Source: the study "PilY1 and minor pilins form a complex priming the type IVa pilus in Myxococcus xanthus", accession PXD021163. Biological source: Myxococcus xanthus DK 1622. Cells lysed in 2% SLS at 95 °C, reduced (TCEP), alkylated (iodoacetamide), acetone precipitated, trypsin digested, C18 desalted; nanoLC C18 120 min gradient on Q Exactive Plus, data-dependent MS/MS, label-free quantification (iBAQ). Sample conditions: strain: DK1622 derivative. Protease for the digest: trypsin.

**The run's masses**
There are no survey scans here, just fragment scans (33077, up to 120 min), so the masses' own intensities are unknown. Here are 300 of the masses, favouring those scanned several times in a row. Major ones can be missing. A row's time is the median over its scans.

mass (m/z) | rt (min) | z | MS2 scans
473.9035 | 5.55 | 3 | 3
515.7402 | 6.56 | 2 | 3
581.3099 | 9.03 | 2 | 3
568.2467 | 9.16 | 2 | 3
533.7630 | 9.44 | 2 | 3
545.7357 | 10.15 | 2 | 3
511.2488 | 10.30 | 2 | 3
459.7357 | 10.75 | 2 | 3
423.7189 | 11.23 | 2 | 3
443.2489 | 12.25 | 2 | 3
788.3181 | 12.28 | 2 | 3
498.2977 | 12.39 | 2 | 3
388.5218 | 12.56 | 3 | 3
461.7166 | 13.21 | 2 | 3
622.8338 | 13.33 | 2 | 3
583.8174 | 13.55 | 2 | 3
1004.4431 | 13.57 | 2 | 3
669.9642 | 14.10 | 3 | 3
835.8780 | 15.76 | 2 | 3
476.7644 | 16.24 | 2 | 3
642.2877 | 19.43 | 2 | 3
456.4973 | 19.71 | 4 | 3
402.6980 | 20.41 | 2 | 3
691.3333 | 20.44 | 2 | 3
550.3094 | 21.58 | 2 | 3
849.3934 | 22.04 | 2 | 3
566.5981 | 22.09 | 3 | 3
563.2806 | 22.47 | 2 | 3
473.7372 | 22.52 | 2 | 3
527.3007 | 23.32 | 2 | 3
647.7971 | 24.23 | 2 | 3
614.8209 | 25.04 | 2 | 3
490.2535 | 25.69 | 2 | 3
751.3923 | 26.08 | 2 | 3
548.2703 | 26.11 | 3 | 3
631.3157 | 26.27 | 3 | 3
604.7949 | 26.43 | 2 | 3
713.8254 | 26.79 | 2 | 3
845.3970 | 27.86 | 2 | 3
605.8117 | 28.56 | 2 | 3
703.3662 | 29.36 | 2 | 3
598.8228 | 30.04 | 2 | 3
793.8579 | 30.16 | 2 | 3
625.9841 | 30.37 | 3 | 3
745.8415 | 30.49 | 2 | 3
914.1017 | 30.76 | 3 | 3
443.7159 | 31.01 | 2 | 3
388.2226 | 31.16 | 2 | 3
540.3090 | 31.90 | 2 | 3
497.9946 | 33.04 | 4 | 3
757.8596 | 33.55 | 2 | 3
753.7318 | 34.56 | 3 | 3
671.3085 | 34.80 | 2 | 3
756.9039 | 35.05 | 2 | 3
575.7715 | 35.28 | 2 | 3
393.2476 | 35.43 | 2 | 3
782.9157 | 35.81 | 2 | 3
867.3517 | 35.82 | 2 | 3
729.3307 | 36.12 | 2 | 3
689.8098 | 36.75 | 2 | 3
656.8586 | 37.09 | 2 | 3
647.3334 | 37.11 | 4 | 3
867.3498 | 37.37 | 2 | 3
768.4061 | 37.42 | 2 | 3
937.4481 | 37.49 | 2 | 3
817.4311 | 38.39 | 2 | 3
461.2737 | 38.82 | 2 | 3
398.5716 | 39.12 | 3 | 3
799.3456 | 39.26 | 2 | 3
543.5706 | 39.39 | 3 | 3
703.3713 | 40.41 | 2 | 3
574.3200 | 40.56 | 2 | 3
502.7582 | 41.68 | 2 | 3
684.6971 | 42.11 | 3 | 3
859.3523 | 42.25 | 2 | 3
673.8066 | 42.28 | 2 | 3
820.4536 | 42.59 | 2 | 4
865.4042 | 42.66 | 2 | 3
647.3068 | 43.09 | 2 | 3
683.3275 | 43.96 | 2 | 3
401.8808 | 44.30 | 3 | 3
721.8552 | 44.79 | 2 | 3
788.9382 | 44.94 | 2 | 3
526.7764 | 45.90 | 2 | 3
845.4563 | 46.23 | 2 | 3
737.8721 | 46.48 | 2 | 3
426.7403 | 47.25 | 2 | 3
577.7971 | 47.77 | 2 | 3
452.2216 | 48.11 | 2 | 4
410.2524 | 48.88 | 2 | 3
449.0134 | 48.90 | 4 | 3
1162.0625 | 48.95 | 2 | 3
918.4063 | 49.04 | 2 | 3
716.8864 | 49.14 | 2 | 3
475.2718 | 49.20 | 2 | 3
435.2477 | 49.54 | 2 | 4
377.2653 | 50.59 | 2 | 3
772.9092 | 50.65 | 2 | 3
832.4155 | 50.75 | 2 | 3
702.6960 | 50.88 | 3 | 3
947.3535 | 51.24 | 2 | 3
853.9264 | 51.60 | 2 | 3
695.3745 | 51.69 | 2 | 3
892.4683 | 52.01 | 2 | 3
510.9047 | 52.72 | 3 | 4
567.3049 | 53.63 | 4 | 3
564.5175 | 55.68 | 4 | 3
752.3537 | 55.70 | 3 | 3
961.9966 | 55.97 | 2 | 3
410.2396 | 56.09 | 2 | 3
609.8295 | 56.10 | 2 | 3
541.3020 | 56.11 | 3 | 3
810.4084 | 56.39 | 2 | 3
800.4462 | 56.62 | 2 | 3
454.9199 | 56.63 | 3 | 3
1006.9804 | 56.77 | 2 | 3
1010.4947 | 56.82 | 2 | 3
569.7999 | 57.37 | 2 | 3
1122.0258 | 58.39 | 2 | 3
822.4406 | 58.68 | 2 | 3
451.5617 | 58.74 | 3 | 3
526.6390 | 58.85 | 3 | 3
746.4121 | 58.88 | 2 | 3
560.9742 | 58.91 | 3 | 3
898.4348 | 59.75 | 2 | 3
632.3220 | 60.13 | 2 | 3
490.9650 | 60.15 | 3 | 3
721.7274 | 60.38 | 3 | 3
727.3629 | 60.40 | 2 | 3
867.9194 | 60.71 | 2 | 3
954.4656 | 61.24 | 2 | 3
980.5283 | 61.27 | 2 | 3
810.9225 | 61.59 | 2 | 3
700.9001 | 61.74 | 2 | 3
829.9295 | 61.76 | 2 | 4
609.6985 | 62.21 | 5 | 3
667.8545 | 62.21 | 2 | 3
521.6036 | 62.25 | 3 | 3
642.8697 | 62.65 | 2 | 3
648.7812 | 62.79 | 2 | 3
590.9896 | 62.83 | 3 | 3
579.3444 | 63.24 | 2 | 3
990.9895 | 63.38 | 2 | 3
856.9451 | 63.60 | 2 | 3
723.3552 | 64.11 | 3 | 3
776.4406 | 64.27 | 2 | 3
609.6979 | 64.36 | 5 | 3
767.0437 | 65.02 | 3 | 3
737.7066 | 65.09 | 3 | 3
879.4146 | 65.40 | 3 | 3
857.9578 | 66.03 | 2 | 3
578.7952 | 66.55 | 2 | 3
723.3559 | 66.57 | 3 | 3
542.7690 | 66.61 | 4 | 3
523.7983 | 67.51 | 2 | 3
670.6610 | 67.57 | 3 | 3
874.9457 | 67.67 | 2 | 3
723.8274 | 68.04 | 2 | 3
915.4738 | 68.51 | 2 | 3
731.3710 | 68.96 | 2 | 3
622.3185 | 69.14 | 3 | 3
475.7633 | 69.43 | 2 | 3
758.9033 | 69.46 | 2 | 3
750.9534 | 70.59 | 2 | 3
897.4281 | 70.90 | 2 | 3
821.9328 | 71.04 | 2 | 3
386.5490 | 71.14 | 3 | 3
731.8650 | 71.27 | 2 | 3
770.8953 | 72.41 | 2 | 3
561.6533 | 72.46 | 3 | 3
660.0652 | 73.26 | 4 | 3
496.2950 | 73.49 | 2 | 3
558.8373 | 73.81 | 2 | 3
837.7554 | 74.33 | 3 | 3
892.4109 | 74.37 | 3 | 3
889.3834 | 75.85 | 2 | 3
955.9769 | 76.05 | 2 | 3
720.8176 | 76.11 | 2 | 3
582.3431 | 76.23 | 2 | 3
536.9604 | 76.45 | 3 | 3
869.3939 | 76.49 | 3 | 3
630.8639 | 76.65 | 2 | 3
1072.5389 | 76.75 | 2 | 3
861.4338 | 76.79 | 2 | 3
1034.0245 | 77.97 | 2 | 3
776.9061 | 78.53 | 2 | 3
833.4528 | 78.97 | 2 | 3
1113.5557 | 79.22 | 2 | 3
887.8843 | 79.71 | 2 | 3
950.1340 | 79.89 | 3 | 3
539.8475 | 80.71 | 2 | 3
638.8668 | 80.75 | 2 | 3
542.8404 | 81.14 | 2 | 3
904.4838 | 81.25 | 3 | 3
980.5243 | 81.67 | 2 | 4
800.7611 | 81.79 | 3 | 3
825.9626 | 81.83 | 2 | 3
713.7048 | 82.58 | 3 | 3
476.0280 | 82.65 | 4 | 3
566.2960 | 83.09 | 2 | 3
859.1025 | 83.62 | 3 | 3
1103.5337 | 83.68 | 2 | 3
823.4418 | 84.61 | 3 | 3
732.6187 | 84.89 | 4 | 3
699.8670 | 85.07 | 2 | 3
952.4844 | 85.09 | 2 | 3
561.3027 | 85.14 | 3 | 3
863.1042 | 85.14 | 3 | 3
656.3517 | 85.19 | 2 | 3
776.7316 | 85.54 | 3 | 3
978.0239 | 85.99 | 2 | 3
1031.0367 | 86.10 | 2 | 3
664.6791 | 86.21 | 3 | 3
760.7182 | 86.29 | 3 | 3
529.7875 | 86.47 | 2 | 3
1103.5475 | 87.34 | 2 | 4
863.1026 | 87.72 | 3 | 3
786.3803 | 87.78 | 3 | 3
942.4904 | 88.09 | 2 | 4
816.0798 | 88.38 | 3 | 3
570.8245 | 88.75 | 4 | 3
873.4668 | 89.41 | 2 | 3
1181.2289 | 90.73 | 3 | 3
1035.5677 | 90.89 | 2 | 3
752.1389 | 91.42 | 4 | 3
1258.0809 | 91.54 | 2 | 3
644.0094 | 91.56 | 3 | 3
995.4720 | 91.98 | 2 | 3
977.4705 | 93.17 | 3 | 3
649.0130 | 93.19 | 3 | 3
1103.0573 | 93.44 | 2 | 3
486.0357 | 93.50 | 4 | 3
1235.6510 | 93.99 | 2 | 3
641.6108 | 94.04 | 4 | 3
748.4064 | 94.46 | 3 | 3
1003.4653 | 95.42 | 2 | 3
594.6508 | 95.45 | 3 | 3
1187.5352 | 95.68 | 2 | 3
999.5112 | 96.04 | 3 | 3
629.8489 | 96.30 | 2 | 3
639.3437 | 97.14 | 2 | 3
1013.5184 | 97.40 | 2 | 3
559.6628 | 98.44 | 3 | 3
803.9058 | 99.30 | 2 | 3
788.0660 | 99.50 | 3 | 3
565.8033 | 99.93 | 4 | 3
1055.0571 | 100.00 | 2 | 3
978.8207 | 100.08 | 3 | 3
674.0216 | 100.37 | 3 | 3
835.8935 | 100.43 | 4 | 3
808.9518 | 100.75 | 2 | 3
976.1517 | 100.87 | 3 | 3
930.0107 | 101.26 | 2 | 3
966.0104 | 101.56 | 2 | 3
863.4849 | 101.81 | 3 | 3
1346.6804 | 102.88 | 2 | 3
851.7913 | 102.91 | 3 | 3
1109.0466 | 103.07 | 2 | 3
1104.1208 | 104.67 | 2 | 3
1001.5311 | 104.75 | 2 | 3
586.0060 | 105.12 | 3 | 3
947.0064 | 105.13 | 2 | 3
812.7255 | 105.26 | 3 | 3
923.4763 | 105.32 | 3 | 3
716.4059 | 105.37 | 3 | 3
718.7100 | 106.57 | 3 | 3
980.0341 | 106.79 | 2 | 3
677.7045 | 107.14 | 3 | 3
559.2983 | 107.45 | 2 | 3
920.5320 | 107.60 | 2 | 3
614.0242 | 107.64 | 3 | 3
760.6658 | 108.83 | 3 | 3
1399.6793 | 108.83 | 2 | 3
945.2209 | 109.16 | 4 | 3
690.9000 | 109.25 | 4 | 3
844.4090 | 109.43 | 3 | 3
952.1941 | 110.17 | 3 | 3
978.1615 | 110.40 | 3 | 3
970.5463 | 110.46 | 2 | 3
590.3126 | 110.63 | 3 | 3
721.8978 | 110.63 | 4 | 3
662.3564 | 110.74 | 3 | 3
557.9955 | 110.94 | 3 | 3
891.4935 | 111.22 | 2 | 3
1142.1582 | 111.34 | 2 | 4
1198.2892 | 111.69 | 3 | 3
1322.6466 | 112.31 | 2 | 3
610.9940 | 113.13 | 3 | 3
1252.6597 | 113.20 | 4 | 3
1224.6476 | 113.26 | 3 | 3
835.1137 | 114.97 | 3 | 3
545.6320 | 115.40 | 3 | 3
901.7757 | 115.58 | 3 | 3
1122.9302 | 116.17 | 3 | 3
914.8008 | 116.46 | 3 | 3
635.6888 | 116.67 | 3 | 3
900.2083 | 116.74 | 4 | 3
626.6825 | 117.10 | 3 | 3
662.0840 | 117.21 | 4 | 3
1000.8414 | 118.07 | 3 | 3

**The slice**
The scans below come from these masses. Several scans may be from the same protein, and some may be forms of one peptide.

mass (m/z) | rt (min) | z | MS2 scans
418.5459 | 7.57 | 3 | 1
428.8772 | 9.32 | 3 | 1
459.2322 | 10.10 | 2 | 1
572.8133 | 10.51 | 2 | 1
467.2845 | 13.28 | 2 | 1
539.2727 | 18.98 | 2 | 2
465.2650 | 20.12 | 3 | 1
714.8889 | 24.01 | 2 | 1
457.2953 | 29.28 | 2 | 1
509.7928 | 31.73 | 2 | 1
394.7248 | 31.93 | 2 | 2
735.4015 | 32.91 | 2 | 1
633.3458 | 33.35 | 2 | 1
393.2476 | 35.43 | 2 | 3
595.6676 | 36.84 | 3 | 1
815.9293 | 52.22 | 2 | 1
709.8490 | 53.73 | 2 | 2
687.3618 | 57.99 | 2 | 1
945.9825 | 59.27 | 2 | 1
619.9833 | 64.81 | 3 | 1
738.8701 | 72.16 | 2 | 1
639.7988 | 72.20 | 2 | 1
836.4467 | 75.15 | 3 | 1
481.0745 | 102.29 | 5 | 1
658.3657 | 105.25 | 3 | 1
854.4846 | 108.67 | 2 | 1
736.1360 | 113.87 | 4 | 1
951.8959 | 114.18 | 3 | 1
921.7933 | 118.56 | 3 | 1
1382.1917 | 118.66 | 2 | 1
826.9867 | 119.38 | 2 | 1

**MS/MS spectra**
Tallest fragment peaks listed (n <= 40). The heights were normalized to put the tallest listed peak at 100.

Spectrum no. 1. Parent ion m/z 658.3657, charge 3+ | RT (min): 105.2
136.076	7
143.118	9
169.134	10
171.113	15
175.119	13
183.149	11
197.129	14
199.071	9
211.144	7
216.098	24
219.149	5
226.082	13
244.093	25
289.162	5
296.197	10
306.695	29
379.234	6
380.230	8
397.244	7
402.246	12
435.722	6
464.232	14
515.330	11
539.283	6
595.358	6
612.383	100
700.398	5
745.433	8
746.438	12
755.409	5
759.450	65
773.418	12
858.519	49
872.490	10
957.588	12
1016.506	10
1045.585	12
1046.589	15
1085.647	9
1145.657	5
Proposed sequence: NEPVVTFTGAVVFPIINR (prob. 0.99)
Source protein: Inner membrane protein YqiK (MXAN_3571, Q1D6G2)
Fragment assignments: 612.383 y5 | 759.450 y6 | 858.519 y7 | 306.695 y5^2+ | 244.093 b2 | 216.098 a2 | 171.113 AV internal | 197.129 PV internal | 175.119 y1 | 226.082 b2-18 | 957.588 y8 | 402.246 y3 | 515.330 y4 | 183.149 PI-28 internal | 296.197 PVV internal | 169.134 PV-28 internal | 1016.506 b10 | 143.118 AV-28 internal | 1085.647 y10 | 380.230 y6^2+ | 211.144 PI internal | 397.244 PVVT internal | 539.283 b5 | 595.358 y5-17 | 289.162 y2

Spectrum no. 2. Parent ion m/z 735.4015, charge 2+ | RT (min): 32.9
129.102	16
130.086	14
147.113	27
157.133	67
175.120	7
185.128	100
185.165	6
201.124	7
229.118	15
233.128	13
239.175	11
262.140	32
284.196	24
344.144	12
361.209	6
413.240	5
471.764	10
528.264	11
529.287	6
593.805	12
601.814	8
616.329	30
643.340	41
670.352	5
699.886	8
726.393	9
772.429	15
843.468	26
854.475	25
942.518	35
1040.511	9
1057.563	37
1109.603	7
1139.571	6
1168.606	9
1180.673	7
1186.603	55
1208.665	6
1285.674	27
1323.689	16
Proposed sequence: ALVEDVARPGTVDK (prob. 0.99)
Source protein: Inner membrane protein YqiK (MXAN_3571, Q1D6G2)
Fragment assignments: 185.128 b2 | 157.133 a2 | 1186.603 y11 | 643.340 y12^2+ | 1057.563 y10 | 262.140 y2 | 616.329 y6 | 1285.674 y12 | 147.113 y1 | 843.468 y8 | 854.475 b8 | 284.196 b3 | 1323.689 b13 | 129.102 y1-18 | 772.429 y7 | 229.118 VE internal | 130.086 y1-17 | 593.805 y11^2+ | 344.144 VED internal | 528.264 b5 | 726.393 prec-18^2+ | 1168.606 y11-18 | 699.886 y13^2+ | 1109.603 b11 | 201.124 TV internal | 1180.673 a12 | 1208.665 b12 | 529.287 y10^2+ | 361.209 y3 | 413.240 b4

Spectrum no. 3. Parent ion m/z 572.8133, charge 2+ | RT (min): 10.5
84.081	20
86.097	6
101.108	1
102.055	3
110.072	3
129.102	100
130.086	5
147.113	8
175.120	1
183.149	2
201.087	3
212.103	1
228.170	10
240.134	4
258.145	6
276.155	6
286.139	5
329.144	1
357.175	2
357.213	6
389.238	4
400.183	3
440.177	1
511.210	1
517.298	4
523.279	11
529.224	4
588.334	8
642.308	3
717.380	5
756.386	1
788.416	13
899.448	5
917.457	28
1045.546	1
Proposed sequence: VKEAEAGAIEK (prob. 0.99)
Source protein: Inner membrane protein YqiK (MXAN_3571, Q1D6G2)
Fragment assignments: 129.102 y1-18 | 917.457 y9 | 84.081 imm. K-17 | 788.416 y8 | 523.279 y10^2+ | 228.170 b2 | 147.113 y1 | 588.334 y6 | 258.145 y2-18 | 357.213 b3 | 86.097 imm. L/I | 276.155 y2 | 899.448 y9-18 | 717.380 y7 | 130.086 y1-17 | 517.298 y5 | 389.238 y3 | 102.055 imm. E | 201.087 EA internal | 756.386 b8 | 1045.546 y10 | 329.144 AEAG internal | 101.108 imm. K

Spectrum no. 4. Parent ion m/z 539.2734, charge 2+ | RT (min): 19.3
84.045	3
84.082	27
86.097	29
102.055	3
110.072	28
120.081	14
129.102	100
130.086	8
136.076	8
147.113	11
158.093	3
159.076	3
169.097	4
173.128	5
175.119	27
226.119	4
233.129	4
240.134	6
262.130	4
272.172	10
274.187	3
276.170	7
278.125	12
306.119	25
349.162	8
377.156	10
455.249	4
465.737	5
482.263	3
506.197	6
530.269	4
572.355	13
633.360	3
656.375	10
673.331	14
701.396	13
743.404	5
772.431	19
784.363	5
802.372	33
Proposed sequence: [-17.0265]-QGHAEANIVR (prob. 0.99)
Source protein: Inner membrane protein YqiK (MXAN_3571, Q1D6G2)
Fragment assignments: 86.097 imm. L/I | 110.072 imm. H | 175.119 y1 | 306.119 b3 | 772.431 y7 | 572.355 y5 | 701.396 y6 | 278.125 a3 | 377.156 b4 | 349.162 a4 | 506.197 b5 | 455.249 y8^2+ | 530.269 prec-18^2+ | 158.093 y1-17 | 84.045 a1 | 102.055 imm. E | 274.187 y2

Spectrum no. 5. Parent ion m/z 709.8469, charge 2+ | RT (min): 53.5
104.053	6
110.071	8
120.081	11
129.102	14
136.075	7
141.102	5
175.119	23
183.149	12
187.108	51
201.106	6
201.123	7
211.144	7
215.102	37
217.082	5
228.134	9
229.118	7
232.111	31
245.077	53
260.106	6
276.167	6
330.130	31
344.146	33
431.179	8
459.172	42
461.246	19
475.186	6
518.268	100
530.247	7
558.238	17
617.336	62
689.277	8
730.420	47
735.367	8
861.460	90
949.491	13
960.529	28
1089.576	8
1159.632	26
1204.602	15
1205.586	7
Proposed sequence: DVDEVMLVGGQTR (prob. 0.90)
Source protein: Hsp70 family protein (HNV28_31390, A0A4Y6CB48)
Fragment assignments: 518.268 y5 | 861.460 y8 | 617.336 y6 | 245.077 DE internal | 187.108 a2 | 730.420 y7 | 459.172 b4 | 215.102 b2 | 344.146 VDE internal | 330.130 b3 | 960.529 y9 | 175.119 y1 | 461.246 y4 | 558.238 b5 | 1204.602 y11 | 1089.576 y10 | 431.179 a4 | 689.277 b6 | 201.123 EV-28 internal | 530.247 a5 | 229.118 EV internal | 276.167 y2 | 104.053 imm. M | 475.186 DEVM internal | 217.082 DE-28 internal

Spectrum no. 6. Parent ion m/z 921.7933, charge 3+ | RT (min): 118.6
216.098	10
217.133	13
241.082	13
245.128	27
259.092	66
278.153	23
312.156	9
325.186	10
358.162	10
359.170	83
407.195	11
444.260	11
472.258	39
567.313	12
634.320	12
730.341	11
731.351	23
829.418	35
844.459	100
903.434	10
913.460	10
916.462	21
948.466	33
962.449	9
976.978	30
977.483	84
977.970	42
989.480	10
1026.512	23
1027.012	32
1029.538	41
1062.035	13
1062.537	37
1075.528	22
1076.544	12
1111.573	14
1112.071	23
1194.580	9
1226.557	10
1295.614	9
Proposed sequence: EEVPFNIPFITMTSQGQPLNIEMK (prob. 0.90)
Source protein: Hsp70 family protein (HNV28_31390, A0A4Y6CB48)
Fragment assignments: 844.459 y7 | 359.170 PFN internal | 259.092 b2 | 1029.538 y9 | 472.258 PFNI internal | 278.153 y2 | 241.082 b2-18 | 634.320 y5 | 567.313 PLNIE internal | 407.195 y3 | 358.162 b3 | 325.186 NIP internal

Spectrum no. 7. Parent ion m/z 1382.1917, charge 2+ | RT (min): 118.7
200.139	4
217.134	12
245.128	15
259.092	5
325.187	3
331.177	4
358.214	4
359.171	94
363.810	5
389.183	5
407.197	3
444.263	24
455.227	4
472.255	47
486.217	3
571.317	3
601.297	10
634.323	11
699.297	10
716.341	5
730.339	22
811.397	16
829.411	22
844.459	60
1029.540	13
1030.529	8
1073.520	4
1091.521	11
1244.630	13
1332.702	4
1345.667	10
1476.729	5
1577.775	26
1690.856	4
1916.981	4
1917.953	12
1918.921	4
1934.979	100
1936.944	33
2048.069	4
The same neutral mass as scan 6, at another charge and at about the same time. Shared peaks include scan 6's b2, y3, y5, y7 and y9.
Proposed sequence: EEVPFNIPFITMTSQGQPLNIEMK (prob. 0.99)
Source protein: Hsp70 family protein (HNV28_31390, A0A4Y6CB48)
Fragment assignments: 1934.979 y17 | 359.171 PFN internal | 844.459 y7 | 472.255 PFNI internal | 1577.775 y14 | 829.411 b7 | 811.397 b7-18 | 245.128 PF internal | 1244.630 y11 | 1029.540 y9 | 1917.953 y17-17 | 217.134 PF-28 internal | 634.323 y5 | 1345.667 y12 | 699.297 b6-17 | 389.183 y3-18 | 1476.729 y13 | 259.092 b2 | 1690.856 y15 | 2048.069 y18 | 358.214 IPF internal | 1073.520 b9 | 1916.981 y17-18 | 407.197 y3 | 325.187 NIP internal

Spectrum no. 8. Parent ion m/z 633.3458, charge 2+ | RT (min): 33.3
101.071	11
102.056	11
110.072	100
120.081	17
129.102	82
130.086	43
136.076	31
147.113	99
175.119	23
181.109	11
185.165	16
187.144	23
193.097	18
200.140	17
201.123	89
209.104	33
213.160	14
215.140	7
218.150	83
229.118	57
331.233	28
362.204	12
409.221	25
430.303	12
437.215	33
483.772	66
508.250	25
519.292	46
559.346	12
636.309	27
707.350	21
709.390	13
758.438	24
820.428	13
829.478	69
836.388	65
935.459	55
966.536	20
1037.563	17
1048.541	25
Proposed sequence: DIAHAQAEVLAK (prob. 0.99)
Source protein: Inner membrane protein YqiK (MXAN_3571, Q1D6G2)
Fragment assignments: 110.072 imm. H | 147.113 y1 | 201.123 a2 | 218.150 y2 | 129.102 y1-18 | 829.478 y8 | 483.772 y9^2+ | 836.388 b8 | 229.118 b2 | 935.459 b9 | 519.292 y10^2+ | 130.086 y1-17 | 437.215 b4 | 209.104 AH internal | 331.233 y3 | 636.309 b6 | 409.221 a4 | 1048.541 b10 | 508.250 b5 | 758.438 y7 | 707.350 b7 | 966.536 y9 | 200.140 y2-18 | 185.165 VL-28 internal | 213.160 VL internal | 430.303 y4 | 559.346 y5 | 102.056 imm. E | 101.071 imm. Q | 181.109 AH-28 internal

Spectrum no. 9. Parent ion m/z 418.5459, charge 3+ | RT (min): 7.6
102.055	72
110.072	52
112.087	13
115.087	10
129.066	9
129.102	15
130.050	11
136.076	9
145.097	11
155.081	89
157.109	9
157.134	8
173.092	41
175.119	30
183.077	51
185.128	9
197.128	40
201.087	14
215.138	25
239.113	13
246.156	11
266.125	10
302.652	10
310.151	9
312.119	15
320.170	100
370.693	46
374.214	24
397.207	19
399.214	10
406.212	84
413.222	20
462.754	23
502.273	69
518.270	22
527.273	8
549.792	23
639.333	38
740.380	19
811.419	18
Proposed sequence: EAEIATHQQAR (prob. 0.99)
Source protein: ABC transporter, ATP-binding protein (MXAN_3986, Q1D5A7)
Fragment assignments: 320.170 y5^2+ | 406.212 y7^2+ | 102.055 a1 | 502.273 y4 | 110.072 imm. H | 183.077 b2-18 | 370.693 y6^2+ | 173.092 a2 | 639.333 y5 | 175.119 y1 | 374.214 y3 | 462.754 y8^2+ | 518.270 y9-18^2+ | 397.207 y7-18^2+ | 740.380 y6 | 811.419 y7 | 312.119 b3-18 | 201.087 b2 | 239.113 TH internal | 112.087 imm. R-17 | 246.156 y2 | 266.125 HQ internal | 185.128 IA internal | 310.151 ATH internal | 157.109 y1-18 | 157.134 IA-28 internal | 527.273 y9^2+

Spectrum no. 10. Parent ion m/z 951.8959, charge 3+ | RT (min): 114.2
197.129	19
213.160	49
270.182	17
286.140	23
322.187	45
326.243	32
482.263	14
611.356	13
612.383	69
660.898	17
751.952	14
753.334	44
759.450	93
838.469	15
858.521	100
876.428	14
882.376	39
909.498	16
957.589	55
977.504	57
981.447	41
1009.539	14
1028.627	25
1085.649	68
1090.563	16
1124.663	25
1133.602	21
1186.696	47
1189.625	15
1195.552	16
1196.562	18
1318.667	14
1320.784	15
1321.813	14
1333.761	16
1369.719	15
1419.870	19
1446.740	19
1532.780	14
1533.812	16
Against scan 1, the neutral mass is about 880.59 Da heavier. The peaks in common include that scan's y5, y6, y7, y8 and y10. Shifted by that mass: that scan's b2 to 1124.663 (b10 here), b5 to 1419.870 (b13 here).
Proposed sequence: VLIVNTLKNEPVVTFTGAVVFPIINR (prob. 0.99)
Source protein: Inner membrane protein YqiK (MXAN_3571, Q1D6G2)
Fragment assignments: 858.521 y7 | 759.450 y6 | 612.383 y5 | 1085.649 y10 | 957.589 y8 | 213.160 b2 | 1186.696 y11 | 326.243 b3 | 1124.663 b10 | 1028.627 y9 | 1419.870 b13 | 197.129 PV internal | 270.182 AVV internal | 660.898 b12^2+ | 1333.761 y12 | 1320.784 b12 | 751.952 b14-18^2+ | 611.356 b11^2+

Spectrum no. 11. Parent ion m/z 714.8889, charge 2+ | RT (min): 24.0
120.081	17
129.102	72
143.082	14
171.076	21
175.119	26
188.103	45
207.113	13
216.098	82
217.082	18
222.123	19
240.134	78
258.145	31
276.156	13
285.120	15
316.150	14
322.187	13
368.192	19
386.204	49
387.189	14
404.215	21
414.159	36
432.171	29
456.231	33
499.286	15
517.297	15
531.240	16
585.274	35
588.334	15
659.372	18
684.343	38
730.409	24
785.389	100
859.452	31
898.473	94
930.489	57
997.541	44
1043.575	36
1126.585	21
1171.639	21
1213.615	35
Proposed sequence: EKQLAEAAAIQEK (prob. 0.99)
Source protein: Inner membrane protein YqiK (MXAN_3571, Q1D6G2)
Fragment assignments: 240.134 b2-18 | 129.102 y1-18 | 930.489 y9 | 386.204 b3 | 1043.575 y10 | 258.145 b2 | 859.452 y8 | 730.409 y7 | 1171.639 y11 | 404.215 y3 | 368.192 b3-18 | 659.372 y6 | 517.297 y4 | 499.286 b4 | 588.334 y5 | 387.189 y3-17 | 276.156 y2
Likely co-fragmented peptide: NTSEVLTVEGSHR [z=2] - 175.119 y1 | 216.098 b2 | 432.171 b4 | 456.231 y4 | 531.240 b5 | 585.274 y5 | 684.343 y6 | 785.389 y7 | 898.473 y8 | 997.541 y9 | 1126.585 y10 | 1213.615 y11

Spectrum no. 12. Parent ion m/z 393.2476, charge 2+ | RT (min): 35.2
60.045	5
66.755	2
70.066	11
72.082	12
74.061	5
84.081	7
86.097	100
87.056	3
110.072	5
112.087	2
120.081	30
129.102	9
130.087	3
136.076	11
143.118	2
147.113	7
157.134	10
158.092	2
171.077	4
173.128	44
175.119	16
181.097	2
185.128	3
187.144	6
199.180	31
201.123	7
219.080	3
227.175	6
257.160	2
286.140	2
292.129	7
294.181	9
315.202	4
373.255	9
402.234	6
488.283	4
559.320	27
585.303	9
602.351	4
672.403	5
Proposed sequence: LIADVVR (prob. 0.99)
Source protein: Inner membrane protein YqiK (MXAN_3571, Q1D6G2)
Fragment assignments: 86.097 imm. L/I | 199.180 a2 | 559.320 y5 | 175.119 y1 | 72.082 imm. V | 157.134 IA-28 internal | 373.255 y3 | 227.175 b2 | 672.403 y6 | 488.283 y4 | 185.128 IA internal | 286.140 ADV internal | 112.087 imm. R-17 | 257.160 y2-17 | 158.092 y1-17

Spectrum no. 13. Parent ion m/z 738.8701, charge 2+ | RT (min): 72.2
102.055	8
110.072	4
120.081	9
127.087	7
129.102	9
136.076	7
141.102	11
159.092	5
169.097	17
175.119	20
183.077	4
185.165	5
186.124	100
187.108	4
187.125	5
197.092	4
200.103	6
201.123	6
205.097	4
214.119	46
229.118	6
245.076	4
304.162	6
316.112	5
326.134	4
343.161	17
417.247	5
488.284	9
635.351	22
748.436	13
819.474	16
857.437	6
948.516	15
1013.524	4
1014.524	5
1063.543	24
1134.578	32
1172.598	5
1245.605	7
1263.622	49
Proposed sequence: NVEADEAIFALER (prob. 0.99)
Source protein: Inner membrane protein YqiK (MXAN_3571, Q1D6G2)
Fragment assignments: 186.124 a2 | 1263.622 y11 | 214.119 b2 | 1134.578 y10 | 1063.543 y9 | 635.351 y5 | 175.119 y1 | 343.161 b3 | 819.474 y7 | 948.516 y8 | 748.436 y6 | 120.081 imm. F | 488.284 y4 | 102.055 imm. E | 1245.605 y11-18 | 304.162 y2 | 201.123 VE-28 internal | 229.118 VE internal | 316.112 EAD internal | 417.247 y3 | 326.134 b3-17 | 197.092 b2-17 | 245.076 DE internal

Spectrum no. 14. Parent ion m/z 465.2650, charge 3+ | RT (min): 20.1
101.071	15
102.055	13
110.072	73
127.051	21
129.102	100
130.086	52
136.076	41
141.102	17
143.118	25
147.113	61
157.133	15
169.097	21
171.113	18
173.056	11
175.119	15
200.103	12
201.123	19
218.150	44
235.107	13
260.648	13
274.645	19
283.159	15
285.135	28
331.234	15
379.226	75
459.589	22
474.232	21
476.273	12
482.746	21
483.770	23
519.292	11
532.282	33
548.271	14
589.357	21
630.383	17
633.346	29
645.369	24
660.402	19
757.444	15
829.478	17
Compared with scan 8, this peptide measures about 128.10 Da heavier. Shared peaks include that scan's y1, y2, y3, y8, y9^2+ and y10^2+.
Proposed sequence: KDIAHAQAEVLAK (prob. 0.99)
Source protein: Inner membrane protein YqiK (MXAN_3571, Q1D6G2)
Fragment assignments: 129.102 y1-18 | 110.072 imm. H | 147.113 y1 | 130.086 y1-17 | 218.150 y2 | 532.282 b10^2+ | 633.346 y12^2+ | 483.770 y9^2+ | 459.589 prec-17^3+ | 474.232 b9-17^2+ | 482.746 b9^2+ | 201.123 y2-17 | 274.645 b5-17^2+ | 630.383 y6 | 829.478 y8 | 101.071 imm. Q | 331.234 y3 | 283.159 b5^2+ | 102.055 imm. E | 200.103 AQ internal | 519.292 y10^2+

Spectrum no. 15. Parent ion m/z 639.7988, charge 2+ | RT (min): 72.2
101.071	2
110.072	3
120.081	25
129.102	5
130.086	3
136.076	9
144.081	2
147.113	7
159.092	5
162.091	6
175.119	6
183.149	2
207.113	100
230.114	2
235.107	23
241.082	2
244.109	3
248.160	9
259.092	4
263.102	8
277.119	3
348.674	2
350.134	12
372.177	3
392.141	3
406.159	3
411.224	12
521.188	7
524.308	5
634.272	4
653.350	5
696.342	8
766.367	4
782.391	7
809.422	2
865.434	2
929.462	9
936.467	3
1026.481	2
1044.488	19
Proposed sequence: SFDFEELYTK (prob. 0.99)
Source protein: Inner membrane protein YqiK (MXAN_3571, Q1D6G2)
Fragment assignments: 207.113 a2 | 120.081 imm. F | 235.107 b2 | 1044.488 y8 | 411.224 y3 | 350.134 b3 | 248.160 y2 | 136.076 imm. Y | 929.462 y7 | 263.102 FD internal | 782.391 y6 | 521.188 DFEE internal | 147.113 y1 | 129.102 y1-18 | 653.350 y5 | 524.308 y4 | 259.092 EE internal | 130.086 y1-17 | 372.177 EEL internal | 406.159 FEE internal | 277.119 FE internal | 1026.481 y8-18 | 241.082 EE-18 internal

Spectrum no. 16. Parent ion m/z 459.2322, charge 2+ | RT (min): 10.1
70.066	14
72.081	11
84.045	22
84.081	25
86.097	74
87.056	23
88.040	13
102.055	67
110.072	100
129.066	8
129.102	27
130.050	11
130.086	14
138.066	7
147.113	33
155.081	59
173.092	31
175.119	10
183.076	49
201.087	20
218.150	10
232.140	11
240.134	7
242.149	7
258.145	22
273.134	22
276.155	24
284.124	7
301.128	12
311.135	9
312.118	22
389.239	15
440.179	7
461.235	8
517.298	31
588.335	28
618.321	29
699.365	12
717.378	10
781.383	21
Compared with scan 3, this peptide measures about 227.16 Da lighter. Shared peaks include that scan's y1, y2, y3, y5, y6 and y7.
Proposed sequence: EAEAGAIEK (prob. 0.99)
Source protein: Inner membrane protein YqiK (MXAN_3571, Q1D6G2)
Fragment assignments: 86.097 imm. L/I | 102.055 a1 | 183.076 b2-18 | 147.113 y1 | 517.298 y5 | 173.092 a2 | 588.335 y6 | 129.102 y1-18 | 84.081 imm. K-17 | 276.155 y2 | 312.118 b3-18 | 84.045 imm. E-18 | 258.145 y2-18 | 201.087 b2 | 389.239 y3 | 130.086 y1-17 | 699.365 y7-18 | 717.378 y7 | 129.066 AG internal | 440.179 b5-18 | 242.149 GAI internal

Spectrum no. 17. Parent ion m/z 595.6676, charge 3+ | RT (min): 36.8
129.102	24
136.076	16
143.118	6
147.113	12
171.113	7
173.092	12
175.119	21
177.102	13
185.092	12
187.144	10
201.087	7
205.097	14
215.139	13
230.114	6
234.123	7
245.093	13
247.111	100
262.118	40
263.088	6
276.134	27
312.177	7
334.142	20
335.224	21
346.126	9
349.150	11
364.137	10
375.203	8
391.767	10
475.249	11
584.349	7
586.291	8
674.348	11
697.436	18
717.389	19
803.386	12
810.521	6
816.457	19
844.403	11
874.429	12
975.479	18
Proposed sequence: RKDALLITAEAQAQEK (prob. 0.99)
Source protein: Inner membrane protein YqiK (MXAN_3571, Q1D6G2)
Fragment assignments: 129.102 y1-18 | 697.436 b6 | 975.479 y9 | 803.386 y7 | 147.113 y1 | 874.429 y8 | 475.249 y4 | 674.348 y6 | 584.349 b5 | 810.521 b7

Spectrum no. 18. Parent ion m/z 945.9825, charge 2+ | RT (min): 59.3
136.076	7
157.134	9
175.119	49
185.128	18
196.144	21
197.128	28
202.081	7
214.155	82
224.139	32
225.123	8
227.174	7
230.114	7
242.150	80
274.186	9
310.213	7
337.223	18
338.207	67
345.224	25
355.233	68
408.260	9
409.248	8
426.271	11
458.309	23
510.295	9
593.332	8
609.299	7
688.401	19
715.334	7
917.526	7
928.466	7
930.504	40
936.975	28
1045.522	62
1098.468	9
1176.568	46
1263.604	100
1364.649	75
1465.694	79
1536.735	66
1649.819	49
Proposed sequence: QLLATTSMDNQTELAVR (prob. 0.99)
Source protein: Hsp70 family protein (HNV28_31390, A0A4Y6CB48)
Fragment assignments: 1263.604 y11 | 214.155 a2 | 242.150 b2 | 1465.694 y13 | 1364.649 y12 | 355.233 b3 | 338.207 b3-17 | 1536.735 y14 | 1045.522 y9 | 1649.819 y15 | 175.119 y1 | 1176.568 y10 | 930.504 y8 | 224.139 b2-18 | 936.975 prec-18^2+ | 345.224 y3 | 458.309 y4 | 688.401 y6 | 337.223 b3-18 | 185.128 LA internal | 426.271 b4 | 408.260 b4-18 | 157.134 LA-28 internal | 274.186 y2 | 510.295 b5-17 | 225.123 b2-17 | 409.248 b4-17 | 230.114 QT internal | 227.174 LL internal

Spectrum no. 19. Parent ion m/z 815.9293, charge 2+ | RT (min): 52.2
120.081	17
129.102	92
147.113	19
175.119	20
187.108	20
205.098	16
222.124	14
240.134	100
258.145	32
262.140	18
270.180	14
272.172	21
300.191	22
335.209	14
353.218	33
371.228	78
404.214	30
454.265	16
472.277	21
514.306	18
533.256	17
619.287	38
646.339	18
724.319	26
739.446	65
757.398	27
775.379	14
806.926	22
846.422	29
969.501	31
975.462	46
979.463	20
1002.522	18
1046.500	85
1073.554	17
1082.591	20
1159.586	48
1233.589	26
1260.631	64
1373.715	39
Proposed sequence: EKLTLAEAELEAADK (prob. 0.99)
Source protein: Inner membrane protein YqiK (MXAN_3571, Q1D6G2)
Fragment assignments: 240.134 b2-18 | 129.102 y1-18 | 1046.500 y10 | 371.228 b3 | 1260.631 y12 | 1159.586 y11 | 975.462 y9 | 1373.715 y13 | 353.218 b3-18 | 258.145 b2 | 404.214 y4 | 846.422 y8 | 806.926 prec-18^2+ | 472.277 b4 | 147.113 y1 | 262.140 y2 | 646.339 y6 | 533.256 y5 | 454.265 b4-18 | 775.379 y7

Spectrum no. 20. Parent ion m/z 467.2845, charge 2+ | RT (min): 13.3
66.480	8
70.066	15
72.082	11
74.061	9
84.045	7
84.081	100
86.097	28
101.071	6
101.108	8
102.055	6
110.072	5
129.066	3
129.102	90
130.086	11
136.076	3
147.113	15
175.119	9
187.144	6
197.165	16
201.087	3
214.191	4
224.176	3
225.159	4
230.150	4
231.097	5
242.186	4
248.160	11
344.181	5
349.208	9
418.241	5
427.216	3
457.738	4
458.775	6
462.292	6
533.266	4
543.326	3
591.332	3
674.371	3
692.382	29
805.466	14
Proposed sequence: KITELTTK (prob. 0.99)
Source protein: Inner membrane protein YqiK (MXAN_3571, Q1D6G2)
Fragment assignments: 84.081 imm. K-17 | 129.102 y1-18 | 692.382 y6 | 86.097 imm. L/I | 147.113 y1 | 805.466 y7 | 130.086 y1-17 | 248.160 y2 | 74.061 imm. T | 349.208 y3 | 101.108 a1 | 84.045 imm. E-18 | 462.292 y4 | 458.775 prec-17^2+ | 102.055 imm. E | 344.181 ITE internal | 214.191 a2 | 225.159 b2-17 | 242.186 b2 | 230.150 y2-18 | 674.371 y6-18 | 224.176 b2-18 | 591.332 y5

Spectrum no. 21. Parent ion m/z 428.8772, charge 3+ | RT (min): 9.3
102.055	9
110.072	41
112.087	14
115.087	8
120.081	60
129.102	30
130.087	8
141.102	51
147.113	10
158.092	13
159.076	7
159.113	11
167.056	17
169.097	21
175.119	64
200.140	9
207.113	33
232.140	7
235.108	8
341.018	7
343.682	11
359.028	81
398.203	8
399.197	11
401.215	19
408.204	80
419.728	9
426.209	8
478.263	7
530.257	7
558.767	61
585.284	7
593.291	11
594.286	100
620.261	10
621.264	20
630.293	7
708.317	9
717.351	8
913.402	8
Proposed sequence: PASVDEREPER (prob. 0.90)
Source protein: histidine kinase (MXAN_0720, Q1DED5)
Fragment assignments: 594.286 y10^2+ | 408.204 y6^2+ | 175.119 y1 | 558.767 y9^2+ | 141.102 a2 | 169.097 b2 | 401.215 y3 | 112.087 imm. R-17 | 158.092 y1-17 | 399.197 y6-18^2+ | 343.682 y5^2+ | 102.055 imm. E | 913.402 y7-17 | 530.257 y4 | 585.284 y10-18^2+ | 159.076 AS internal

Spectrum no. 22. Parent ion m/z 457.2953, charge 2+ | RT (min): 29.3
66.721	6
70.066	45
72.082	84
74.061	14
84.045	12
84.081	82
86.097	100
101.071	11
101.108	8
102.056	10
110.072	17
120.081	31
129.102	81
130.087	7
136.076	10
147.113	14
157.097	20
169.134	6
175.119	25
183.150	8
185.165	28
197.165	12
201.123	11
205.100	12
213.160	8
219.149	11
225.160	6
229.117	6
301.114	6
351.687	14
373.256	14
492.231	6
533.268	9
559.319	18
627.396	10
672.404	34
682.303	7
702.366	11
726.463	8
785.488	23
Compared with scan 12, the neutral mass is about 128.10 Da heavier. Shared peaks include scan 12's y1, y3, y5 and y6.
Proposed sequence: KLIADVVR (prob. 0.99)
Source protein: Inner membrane protein YqiK (MXAN_3571, Q1D6G2)
Fragment assignments: 86.097 imm. L/I | 72.082 imm. V | 84.081 imm. K-17 | 672.404 y6 | 175.119 y1 | 785.488 y7 | 559.319 y5 | 373.256 y3 | 101.108 a1 | 225.160 b2-17

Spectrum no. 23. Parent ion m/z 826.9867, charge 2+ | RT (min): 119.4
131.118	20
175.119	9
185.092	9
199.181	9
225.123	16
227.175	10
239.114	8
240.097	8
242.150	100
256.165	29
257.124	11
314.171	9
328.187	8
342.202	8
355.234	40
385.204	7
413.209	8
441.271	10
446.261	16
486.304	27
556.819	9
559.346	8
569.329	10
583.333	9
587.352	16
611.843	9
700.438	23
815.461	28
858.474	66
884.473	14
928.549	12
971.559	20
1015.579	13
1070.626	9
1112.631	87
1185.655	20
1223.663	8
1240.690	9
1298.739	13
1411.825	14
Proposed sequence: IQLLDVIPMAIGLEK (prob. 0.99)
Source protein: Hsp70 family protein (HNV28_31390, A0A4Y6CB48)
Fragment assignments: 242.150 b2 | 858.474 y8 | 355.234 b3 | 971.559 y9 | 1185.655 y11 | 446.261 y4 | 225.123 b2-17 | 1411.825 y13 | 1298.739 y12 | 227.175 LL internal | 441.271 LLDV internal | 1070.626 y10 | 199.181 LL-28 internal | 328.187 LDV internal | 342.202 LLD internal | 559.346 y5

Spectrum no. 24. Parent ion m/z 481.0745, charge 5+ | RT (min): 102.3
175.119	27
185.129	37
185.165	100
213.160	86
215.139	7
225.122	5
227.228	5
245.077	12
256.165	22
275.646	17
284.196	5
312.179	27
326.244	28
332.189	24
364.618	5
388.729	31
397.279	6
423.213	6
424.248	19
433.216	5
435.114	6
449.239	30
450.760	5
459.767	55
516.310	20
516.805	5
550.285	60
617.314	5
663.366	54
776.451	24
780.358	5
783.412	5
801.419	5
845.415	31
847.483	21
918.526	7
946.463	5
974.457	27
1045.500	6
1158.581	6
Proposed sequence: LVLAPPHTPSLDELAALLTHHR (prob. 0.99)
Source protein: Non-ribosomal peptide synthetase (MXAN_3618, Q1D6B8)
Fragment assignments: 185.165 a2 | 213.160 b2 | 550.285 y4 | 459.767 y8^2+ | 663.366 y5 | 185.129 LA internal | 388.729 y6^2+ | 449.239 y3 | 326.244 b3 | 175.119 y1 | 312.179 y2 | 332.189 y5^2+ | 776.451 y6 | 256.165 LAA internal | 847.483 y7 | 516.310 y9^2+ | 424.248 y7^2+ | 275.646 y4^2+ | 245.077 DE internal | 215.139 LT internal | 918.526 y8 | 397.279 b4 | 225.122 y3^2+ | 450.760 y8-18^2+ | 284.196 VLA internal | 433.216 PPHT internal

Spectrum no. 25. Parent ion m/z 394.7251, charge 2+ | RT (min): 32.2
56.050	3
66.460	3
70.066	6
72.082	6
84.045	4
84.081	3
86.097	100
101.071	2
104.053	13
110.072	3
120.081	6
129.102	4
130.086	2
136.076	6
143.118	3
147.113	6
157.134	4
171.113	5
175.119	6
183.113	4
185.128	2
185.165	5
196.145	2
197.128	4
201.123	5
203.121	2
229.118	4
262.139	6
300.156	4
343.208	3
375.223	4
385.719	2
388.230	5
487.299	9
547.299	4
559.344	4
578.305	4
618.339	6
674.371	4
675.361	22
Proposed sequence: LGMVNVR (prob. 0.99)
Source protein: Inner membrane protein YqiK (MXAN_3571, Q1D6G2)
Fragment assignments: 86.097 imm. L/I | 675.361 y6 | 104.053 imm. M | 487.299 y4 | 72.082 imm. V | 175.119 y1 | 618.339 y5 | 388.230 y3 | 171.113 b2 | 143.118 a2 | 385.719 prec-18^2+

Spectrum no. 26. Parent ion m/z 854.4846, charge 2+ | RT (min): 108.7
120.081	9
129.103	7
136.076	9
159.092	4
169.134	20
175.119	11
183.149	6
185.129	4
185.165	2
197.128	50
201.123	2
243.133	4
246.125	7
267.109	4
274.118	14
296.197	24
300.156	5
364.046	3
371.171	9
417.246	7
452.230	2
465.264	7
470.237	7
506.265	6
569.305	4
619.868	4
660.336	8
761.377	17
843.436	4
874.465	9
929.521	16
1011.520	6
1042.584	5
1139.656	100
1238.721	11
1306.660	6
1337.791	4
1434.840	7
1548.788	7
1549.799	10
Proposed sequence: SWPVVPLPAFSVGPVR (prob. 0.90)
Source protein: Uncharacterized protein (MXAN_1474, Q1DC92)
Fragment assignments: 1139.656 y11 | 197.128 PV internal | 296.197 PVV internal | 169.134 PV-28 internal | 929.521 y9 | 274.118 b2 | 1238.721 y12 | 175.119 y1 | 371.171 b3 | 120.081 imm. F | 246.125 a2 | 470.237 b4 | 465.264 y9^2+ | 1434.840 y14 | 569.305 b5 | 159.092 imm. W | 619.868 y12^2+ | 1337.791 y13 | 452.230 b4-18
Likely co-fragmented peptide: ASETVRDYLSLALEHLTGADLER [z=3] - 417.246 y3 | 761.377 y7 | 874.465 y8 | 1011.520 y9 | 1306.660 b12 | 1548.788 b14

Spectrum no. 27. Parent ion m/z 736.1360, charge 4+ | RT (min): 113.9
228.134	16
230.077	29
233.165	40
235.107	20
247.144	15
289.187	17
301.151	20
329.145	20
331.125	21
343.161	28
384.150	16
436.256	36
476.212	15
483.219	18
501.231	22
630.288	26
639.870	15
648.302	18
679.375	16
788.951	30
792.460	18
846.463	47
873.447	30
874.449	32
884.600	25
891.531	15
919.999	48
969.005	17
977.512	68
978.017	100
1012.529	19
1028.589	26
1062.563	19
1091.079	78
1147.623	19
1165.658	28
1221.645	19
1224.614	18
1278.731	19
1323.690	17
Proposed sequence: ATGGDVFLGGIDFDNAIIHHVLKDFAAK (prob. 0.99)
Source protein: Hsp70 family protein (HNV28_31390, A0A4Y6CB48)
Fragment assignments: 978.017 y17^2+ isotope | 1091.079 y20^2+ | 977.512 y17^2+ | 919.999 y16^2+ | 846.463 y15^2+ | 436.256 y4 | 788.951 y14^2+ | 230.077 DN internal | 1165.658 y10 | 343.161 GGID internal | 1028.589 y9 | 630.288 b7-18 | 501.231 b6 | 331.125 TGGD internal | 329.145 GGDV internal | 1147.623 y21^2+ | 1278.731 y11 | 1062.563 y19^2+ | 648.302 b7 | 792.460 y7 | 483.219 b6-18 | 289.187 y3 | 969.005 y17-17^2+ | 679.375 y6 | 384.150 b5-18 | 228.134 LGG internal | 639.870 y11^2+ | 891.531 y8 | 247.144 VF internal

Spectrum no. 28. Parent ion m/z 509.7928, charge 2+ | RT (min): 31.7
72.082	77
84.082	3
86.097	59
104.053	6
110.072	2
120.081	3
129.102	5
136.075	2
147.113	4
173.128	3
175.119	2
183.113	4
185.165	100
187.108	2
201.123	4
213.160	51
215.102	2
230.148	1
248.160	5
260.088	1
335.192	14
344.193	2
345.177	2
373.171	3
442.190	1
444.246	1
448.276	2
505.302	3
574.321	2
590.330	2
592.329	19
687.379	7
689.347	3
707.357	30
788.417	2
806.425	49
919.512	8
Proposed sequence: VLVDSGLSTK (prob. 0.99)
Source protein: Hsp70 family protein (HNV28_31390, A0A4Y6CB48)
Fragment assignments: 185.165 a2 | 72.082 imm. V | 86.097 imm. L/I | 213.160 b2 | 806.425 y8 | 707.357 y7 | 592.329 y6 | 335.192 y3 | 919.512 y9 | 129.102 y1-18 | 248.160 y2 | 147.113 y1 | 201.123 LS internal | 183.113 LS-18 internal | 373.171 DSGL internal | 505.302 y5 | 173.128 LS-28 internal | 689.347 y7-18 | 84.082 imm. K-17 | 215.102 VD internal | 345.177 y7-18^2+ | 187.108 VD-28 internal | 448.276 y4 | 788.417 y8-18 | 574.321 y6-18 | 230.148 y2-18 | 260.088 DSG internal

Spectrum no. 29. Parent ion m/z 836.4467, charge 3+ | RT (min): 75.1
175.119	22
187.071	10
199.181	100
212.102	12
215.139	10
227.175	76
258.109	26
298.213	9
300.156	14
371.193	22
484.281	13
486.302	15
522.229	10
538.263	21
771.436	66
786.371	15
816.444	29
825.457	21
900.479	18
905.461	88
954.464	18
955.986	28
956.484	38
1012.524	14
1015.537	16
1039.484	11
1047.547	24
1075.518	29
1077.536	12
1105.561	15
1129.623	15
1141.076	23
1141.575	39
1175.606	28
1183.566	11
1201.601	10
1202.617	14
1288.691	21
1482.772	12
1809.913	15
Proposed sequence: LLAGELTPTEGHLQFEPSTPTLR (prob. 0.99)
Source protein: ABC transporter, ATP-binding protein (MXAN_3986, Q1D5A7)
Fragment assignments: 199.181 a2 | 905.461 y16^2+ | 227.175 b2 | 771.436 y7 | 1141.575 y21^2+ isotope | 956.484 y17^2+ isotope | 1175.606 y10 | 955.986 y17^2+ | 258.109 AGE internal | 1047.547 y9 | 1141.076 y21^2+ | 371.193 LAGE internal | 175.119 y1 | 1288.691 y11 | 900.479 y8 | 486.302 y4 | 1105.561 y20^2+ | 1809.913 y16 | 1012.524 y18^2+ | 300.156 GEL internal | 484.281 b5 | 1482.772 y13 | 187.071 GE internal | 215.139 LT internal | 522.229 PTEGH internal | 298.213 b3

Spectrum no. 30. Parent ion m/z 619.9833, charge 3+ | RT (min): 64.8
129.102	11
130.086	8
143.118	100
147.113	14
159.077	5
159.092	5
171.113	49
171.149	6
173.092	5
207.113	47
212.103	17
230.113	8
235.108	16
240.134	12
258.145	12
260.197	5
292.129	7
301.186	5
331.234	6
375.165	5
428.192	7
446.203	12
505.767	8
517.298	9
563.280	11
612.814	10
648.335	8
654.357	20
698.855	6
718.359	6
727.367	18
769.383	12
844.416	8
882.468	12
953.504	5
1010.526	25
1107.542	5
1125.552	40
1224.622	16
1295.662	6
Proposed sequence: AVSFGTAVDGALDHGEALK (prob. 0.99)
Source protein: Inner membrane protein YqiK (MXAN_3571, Q1D6G2)
Fragment assignments: 143.118 a2 | 171.113 b2 | 207.113 SF-28 internal | 1125.552 y11 | 1010.526 y10 | 654.357 y6 | 727.367 y15^2+ | 212.103 GTA-18 internal | 1224.622 y12 | 235.108 SF internal | 147.113 y1 | 258.145 b3 | 769.383 y7 | 240.134 b3-18 | 882.468 y8 | 563.280 b6 | 129.102 y1-18 | 612.814 y12^2+ | 517.298 y5 | 230.113 GTA internal | 844.416 y17^2+ | 505.767 y10^2+ | 130.086 y1-17 | 648.335 y13^2+ | 292.129 SFG internal | 1295.662 y13 | 718.359 y15-18^2+ | 698.855 y14^2+ | 331.234 y3 | 173.092 TA internal | 159.077 GT internal | 953.504 y9 | 1107.542 y11-18 | 260.197 y2

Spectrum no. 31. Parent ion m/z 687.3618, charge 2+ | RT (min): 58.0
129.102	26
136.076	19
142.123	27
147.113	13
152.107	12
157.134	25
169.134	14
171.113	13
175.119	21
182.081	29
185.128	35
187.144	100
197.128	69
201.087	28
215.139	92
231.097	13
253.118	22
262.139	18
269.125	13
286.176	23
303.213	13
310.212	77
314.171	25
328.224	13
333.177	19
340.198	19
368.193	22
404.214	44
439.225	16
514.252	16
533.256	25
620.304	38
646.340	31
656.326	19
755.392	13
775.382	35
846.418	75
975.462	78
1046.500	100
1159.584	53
Against scan 19, the neutral mass is about 257.13 Da lighter. The peaks in common include that scan's y4, y5, y6, y7, y8, y9, y10 and y11. Moved by the same mass: that scan's b4 to 215.139 (b2 here).
Proposed sequence: LTLAEAELEAADK (prob. 0.99)
Source protein: Inner membrane protein YqiK (MXAN_3571, Q1D6G2)
Fragment assignments: 187.144 a2 | 1046.500 y10 | 215.139 b2 | 975.462 y9 | 310.212 b3-18 | 846.418 y8 | 197.128 b2-18 | 1159.584 y11 | 404.214 y4 | 775.382 y7 | 185.128 LA internal | 646.340 y6 | 201.087 AE internal | 129.102 y1-18 | 157.134 LA-28 internal | 533.256 y5 | 314.171 LAE internal | 286.176 TLA internal | 333.177 y3 | 262.139 y2 | 328.224 b3 | 147.113 y1

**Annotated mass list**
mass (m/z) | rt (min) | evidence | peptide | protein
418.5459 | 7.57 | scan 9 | EAEIATHQQAR | ABC transporter, ATP-binding protein (Q1D5A7)
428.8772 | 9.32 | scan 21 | PASVDEREPER | histidine kinase (Q1DED5)
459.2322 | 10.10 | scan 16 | EAEAGAIEK | Inner membrane protein YqiK (Q1D6G2)
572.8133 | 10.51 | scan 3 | VKEAEAGAIEK | Inner membrane protein YqiK (Q1D6G2)
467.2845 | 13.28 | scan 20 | KITELTTK | Inner membrane protein YqiK (Q1D6G2)
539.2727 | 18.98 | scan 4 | [-17.0265]-QGHAEANIVR | Inner membrane protein YqiK (Q1D6G2)
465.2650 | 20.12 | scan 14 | KDIAHAQAEVLAK | Inner membrane protein YqiK (Q1D6G2)
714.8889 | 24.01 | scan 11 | EKQLAEAAAIQEK | Inner membrane protein YqiK (Q1D6G2)
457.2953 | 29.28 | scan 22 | KLIADVVR | Inner membrane protein YqiK (Q1D6G2)
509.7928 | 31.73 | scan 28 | VLVDSGLSTK | Hsp70 family protein (A0A4Y6CB48)
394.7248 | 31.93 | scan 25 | LGMVNVR | Inner membrane protein YqiK (Q1D6G2)
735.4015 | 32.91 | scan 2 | ALVEDVARPGTVDK | Inner membrane protein YqiK (Q1D6G2)
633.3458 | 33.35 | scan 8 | DIAHAQAEVLAK | Inner membrane protein YqiK (Q1D6G2)
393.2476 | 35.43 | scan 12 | LIADVVR | Inner membrane protein YqiK (Q1D6G2)
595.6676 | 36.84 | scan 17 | RKDALLITAEAQAQEK | Inner membrane protein YqiK (Q1D6G2)
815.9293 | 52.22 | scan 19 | EKLTLAEAELEAADK | Inner membrane protein YqiK (Q1D6G2)
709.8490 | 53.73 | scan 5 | DVDEVMLVGGQTR | Hsp70 family protein (A0A4Y6CB48)
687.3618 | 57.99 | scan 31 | LTLAEAELEAADK | Inner membrane protein YqiK (Q1D6G2)
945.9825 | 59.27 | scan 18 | QLLATTSMDNQTELAVR | Hsp70 family protein (A0A4Y6CB48)
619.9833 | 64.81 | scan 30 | AVSFGTAVDGALDHGEALK | Inner membrane protein YqiK (Q1D6G2)
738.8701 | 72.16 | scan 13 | NVEADEAIFALER | Inner membrane protein YqiK (Q1D6G2)
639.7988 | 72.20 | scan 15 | SFDFEELYTK | Inner membrane protein YqiK (Q1D6G2)
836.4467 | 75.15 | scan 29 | LLAGELTPTEGHLQFEPSTPTLR | ABC transporter, ATP-binding protein (Q1D5A7)
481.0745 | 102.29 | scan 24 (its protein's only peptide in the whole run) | LVLAPPHTPSLDELAALLTHHR | Non-ribosomal peptide synthetase (Q1D6B8) (rests on one peptide)
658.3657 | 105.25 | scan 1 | NEPVVTFTGAVVFPIINR | Inner membrane protein YqiK (Q1D6G2)
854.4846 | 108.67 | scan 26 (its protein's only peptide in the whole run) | SWPVVPLPAFSVGPVR | Uncharacterized protein (Q1DC92) (rests on one peptide)
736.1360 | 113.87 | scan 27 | ATGGDVFLGGIDFDNAIIHHVLKDFAAK | Hsp70 family protein (A0A4Y6CB48)
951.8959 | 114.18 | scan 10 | VLIVNTLKNEPVVTFTGAVVFPIINR | Inner membrane protein YqiK (Q1D6G2)
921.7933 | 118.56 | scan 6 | EEVPFNIPFITMTSQGQPLNIEMK | Hsp70 family protein (A0A4Y6CB48)
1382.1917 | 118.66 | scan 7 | EEVPFNIPFITMTSQGQPLNIEMK | Hsp70 family protein (A0A4Y6CB48)
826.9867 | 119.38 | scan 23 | IQLLDVIPMAIGLEK | Hsp70 family protein (A0A4Y6CB48)

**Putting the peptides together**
- Scans 1, 2, 3, 4, 8, 10, 11, 12, 13, 14, 15, 16, 17, 19, 20, 22, 25, 30 and 31: 19 peptides of Inner membrane protein YqiK (MXAN_3571, Q1D6G2). These scans cover residues 38-63, 145-154, 204-211, 231-243, 349-356, 384-399, 420-434, 471-498, 539-551, 598-610, 633-651 and 707-720 of its 722 residues.
- Scans 5, 6, 7, 18, 23, 27 and 28: 6 peptides of Hsp70 family protein (HNV28_31390, A0A4Y6CB48). These scans cover residues 218-245, 275-298, 322-344, 389-403 and 423-439 of its 506 residues.
- Scans 9 and 29: 2 peptides of ABC transporter, ATP-binding protein (MXAN_3986, Q1D5A7). These scans cover residues 48-70 and 207-217 of its 500 residues.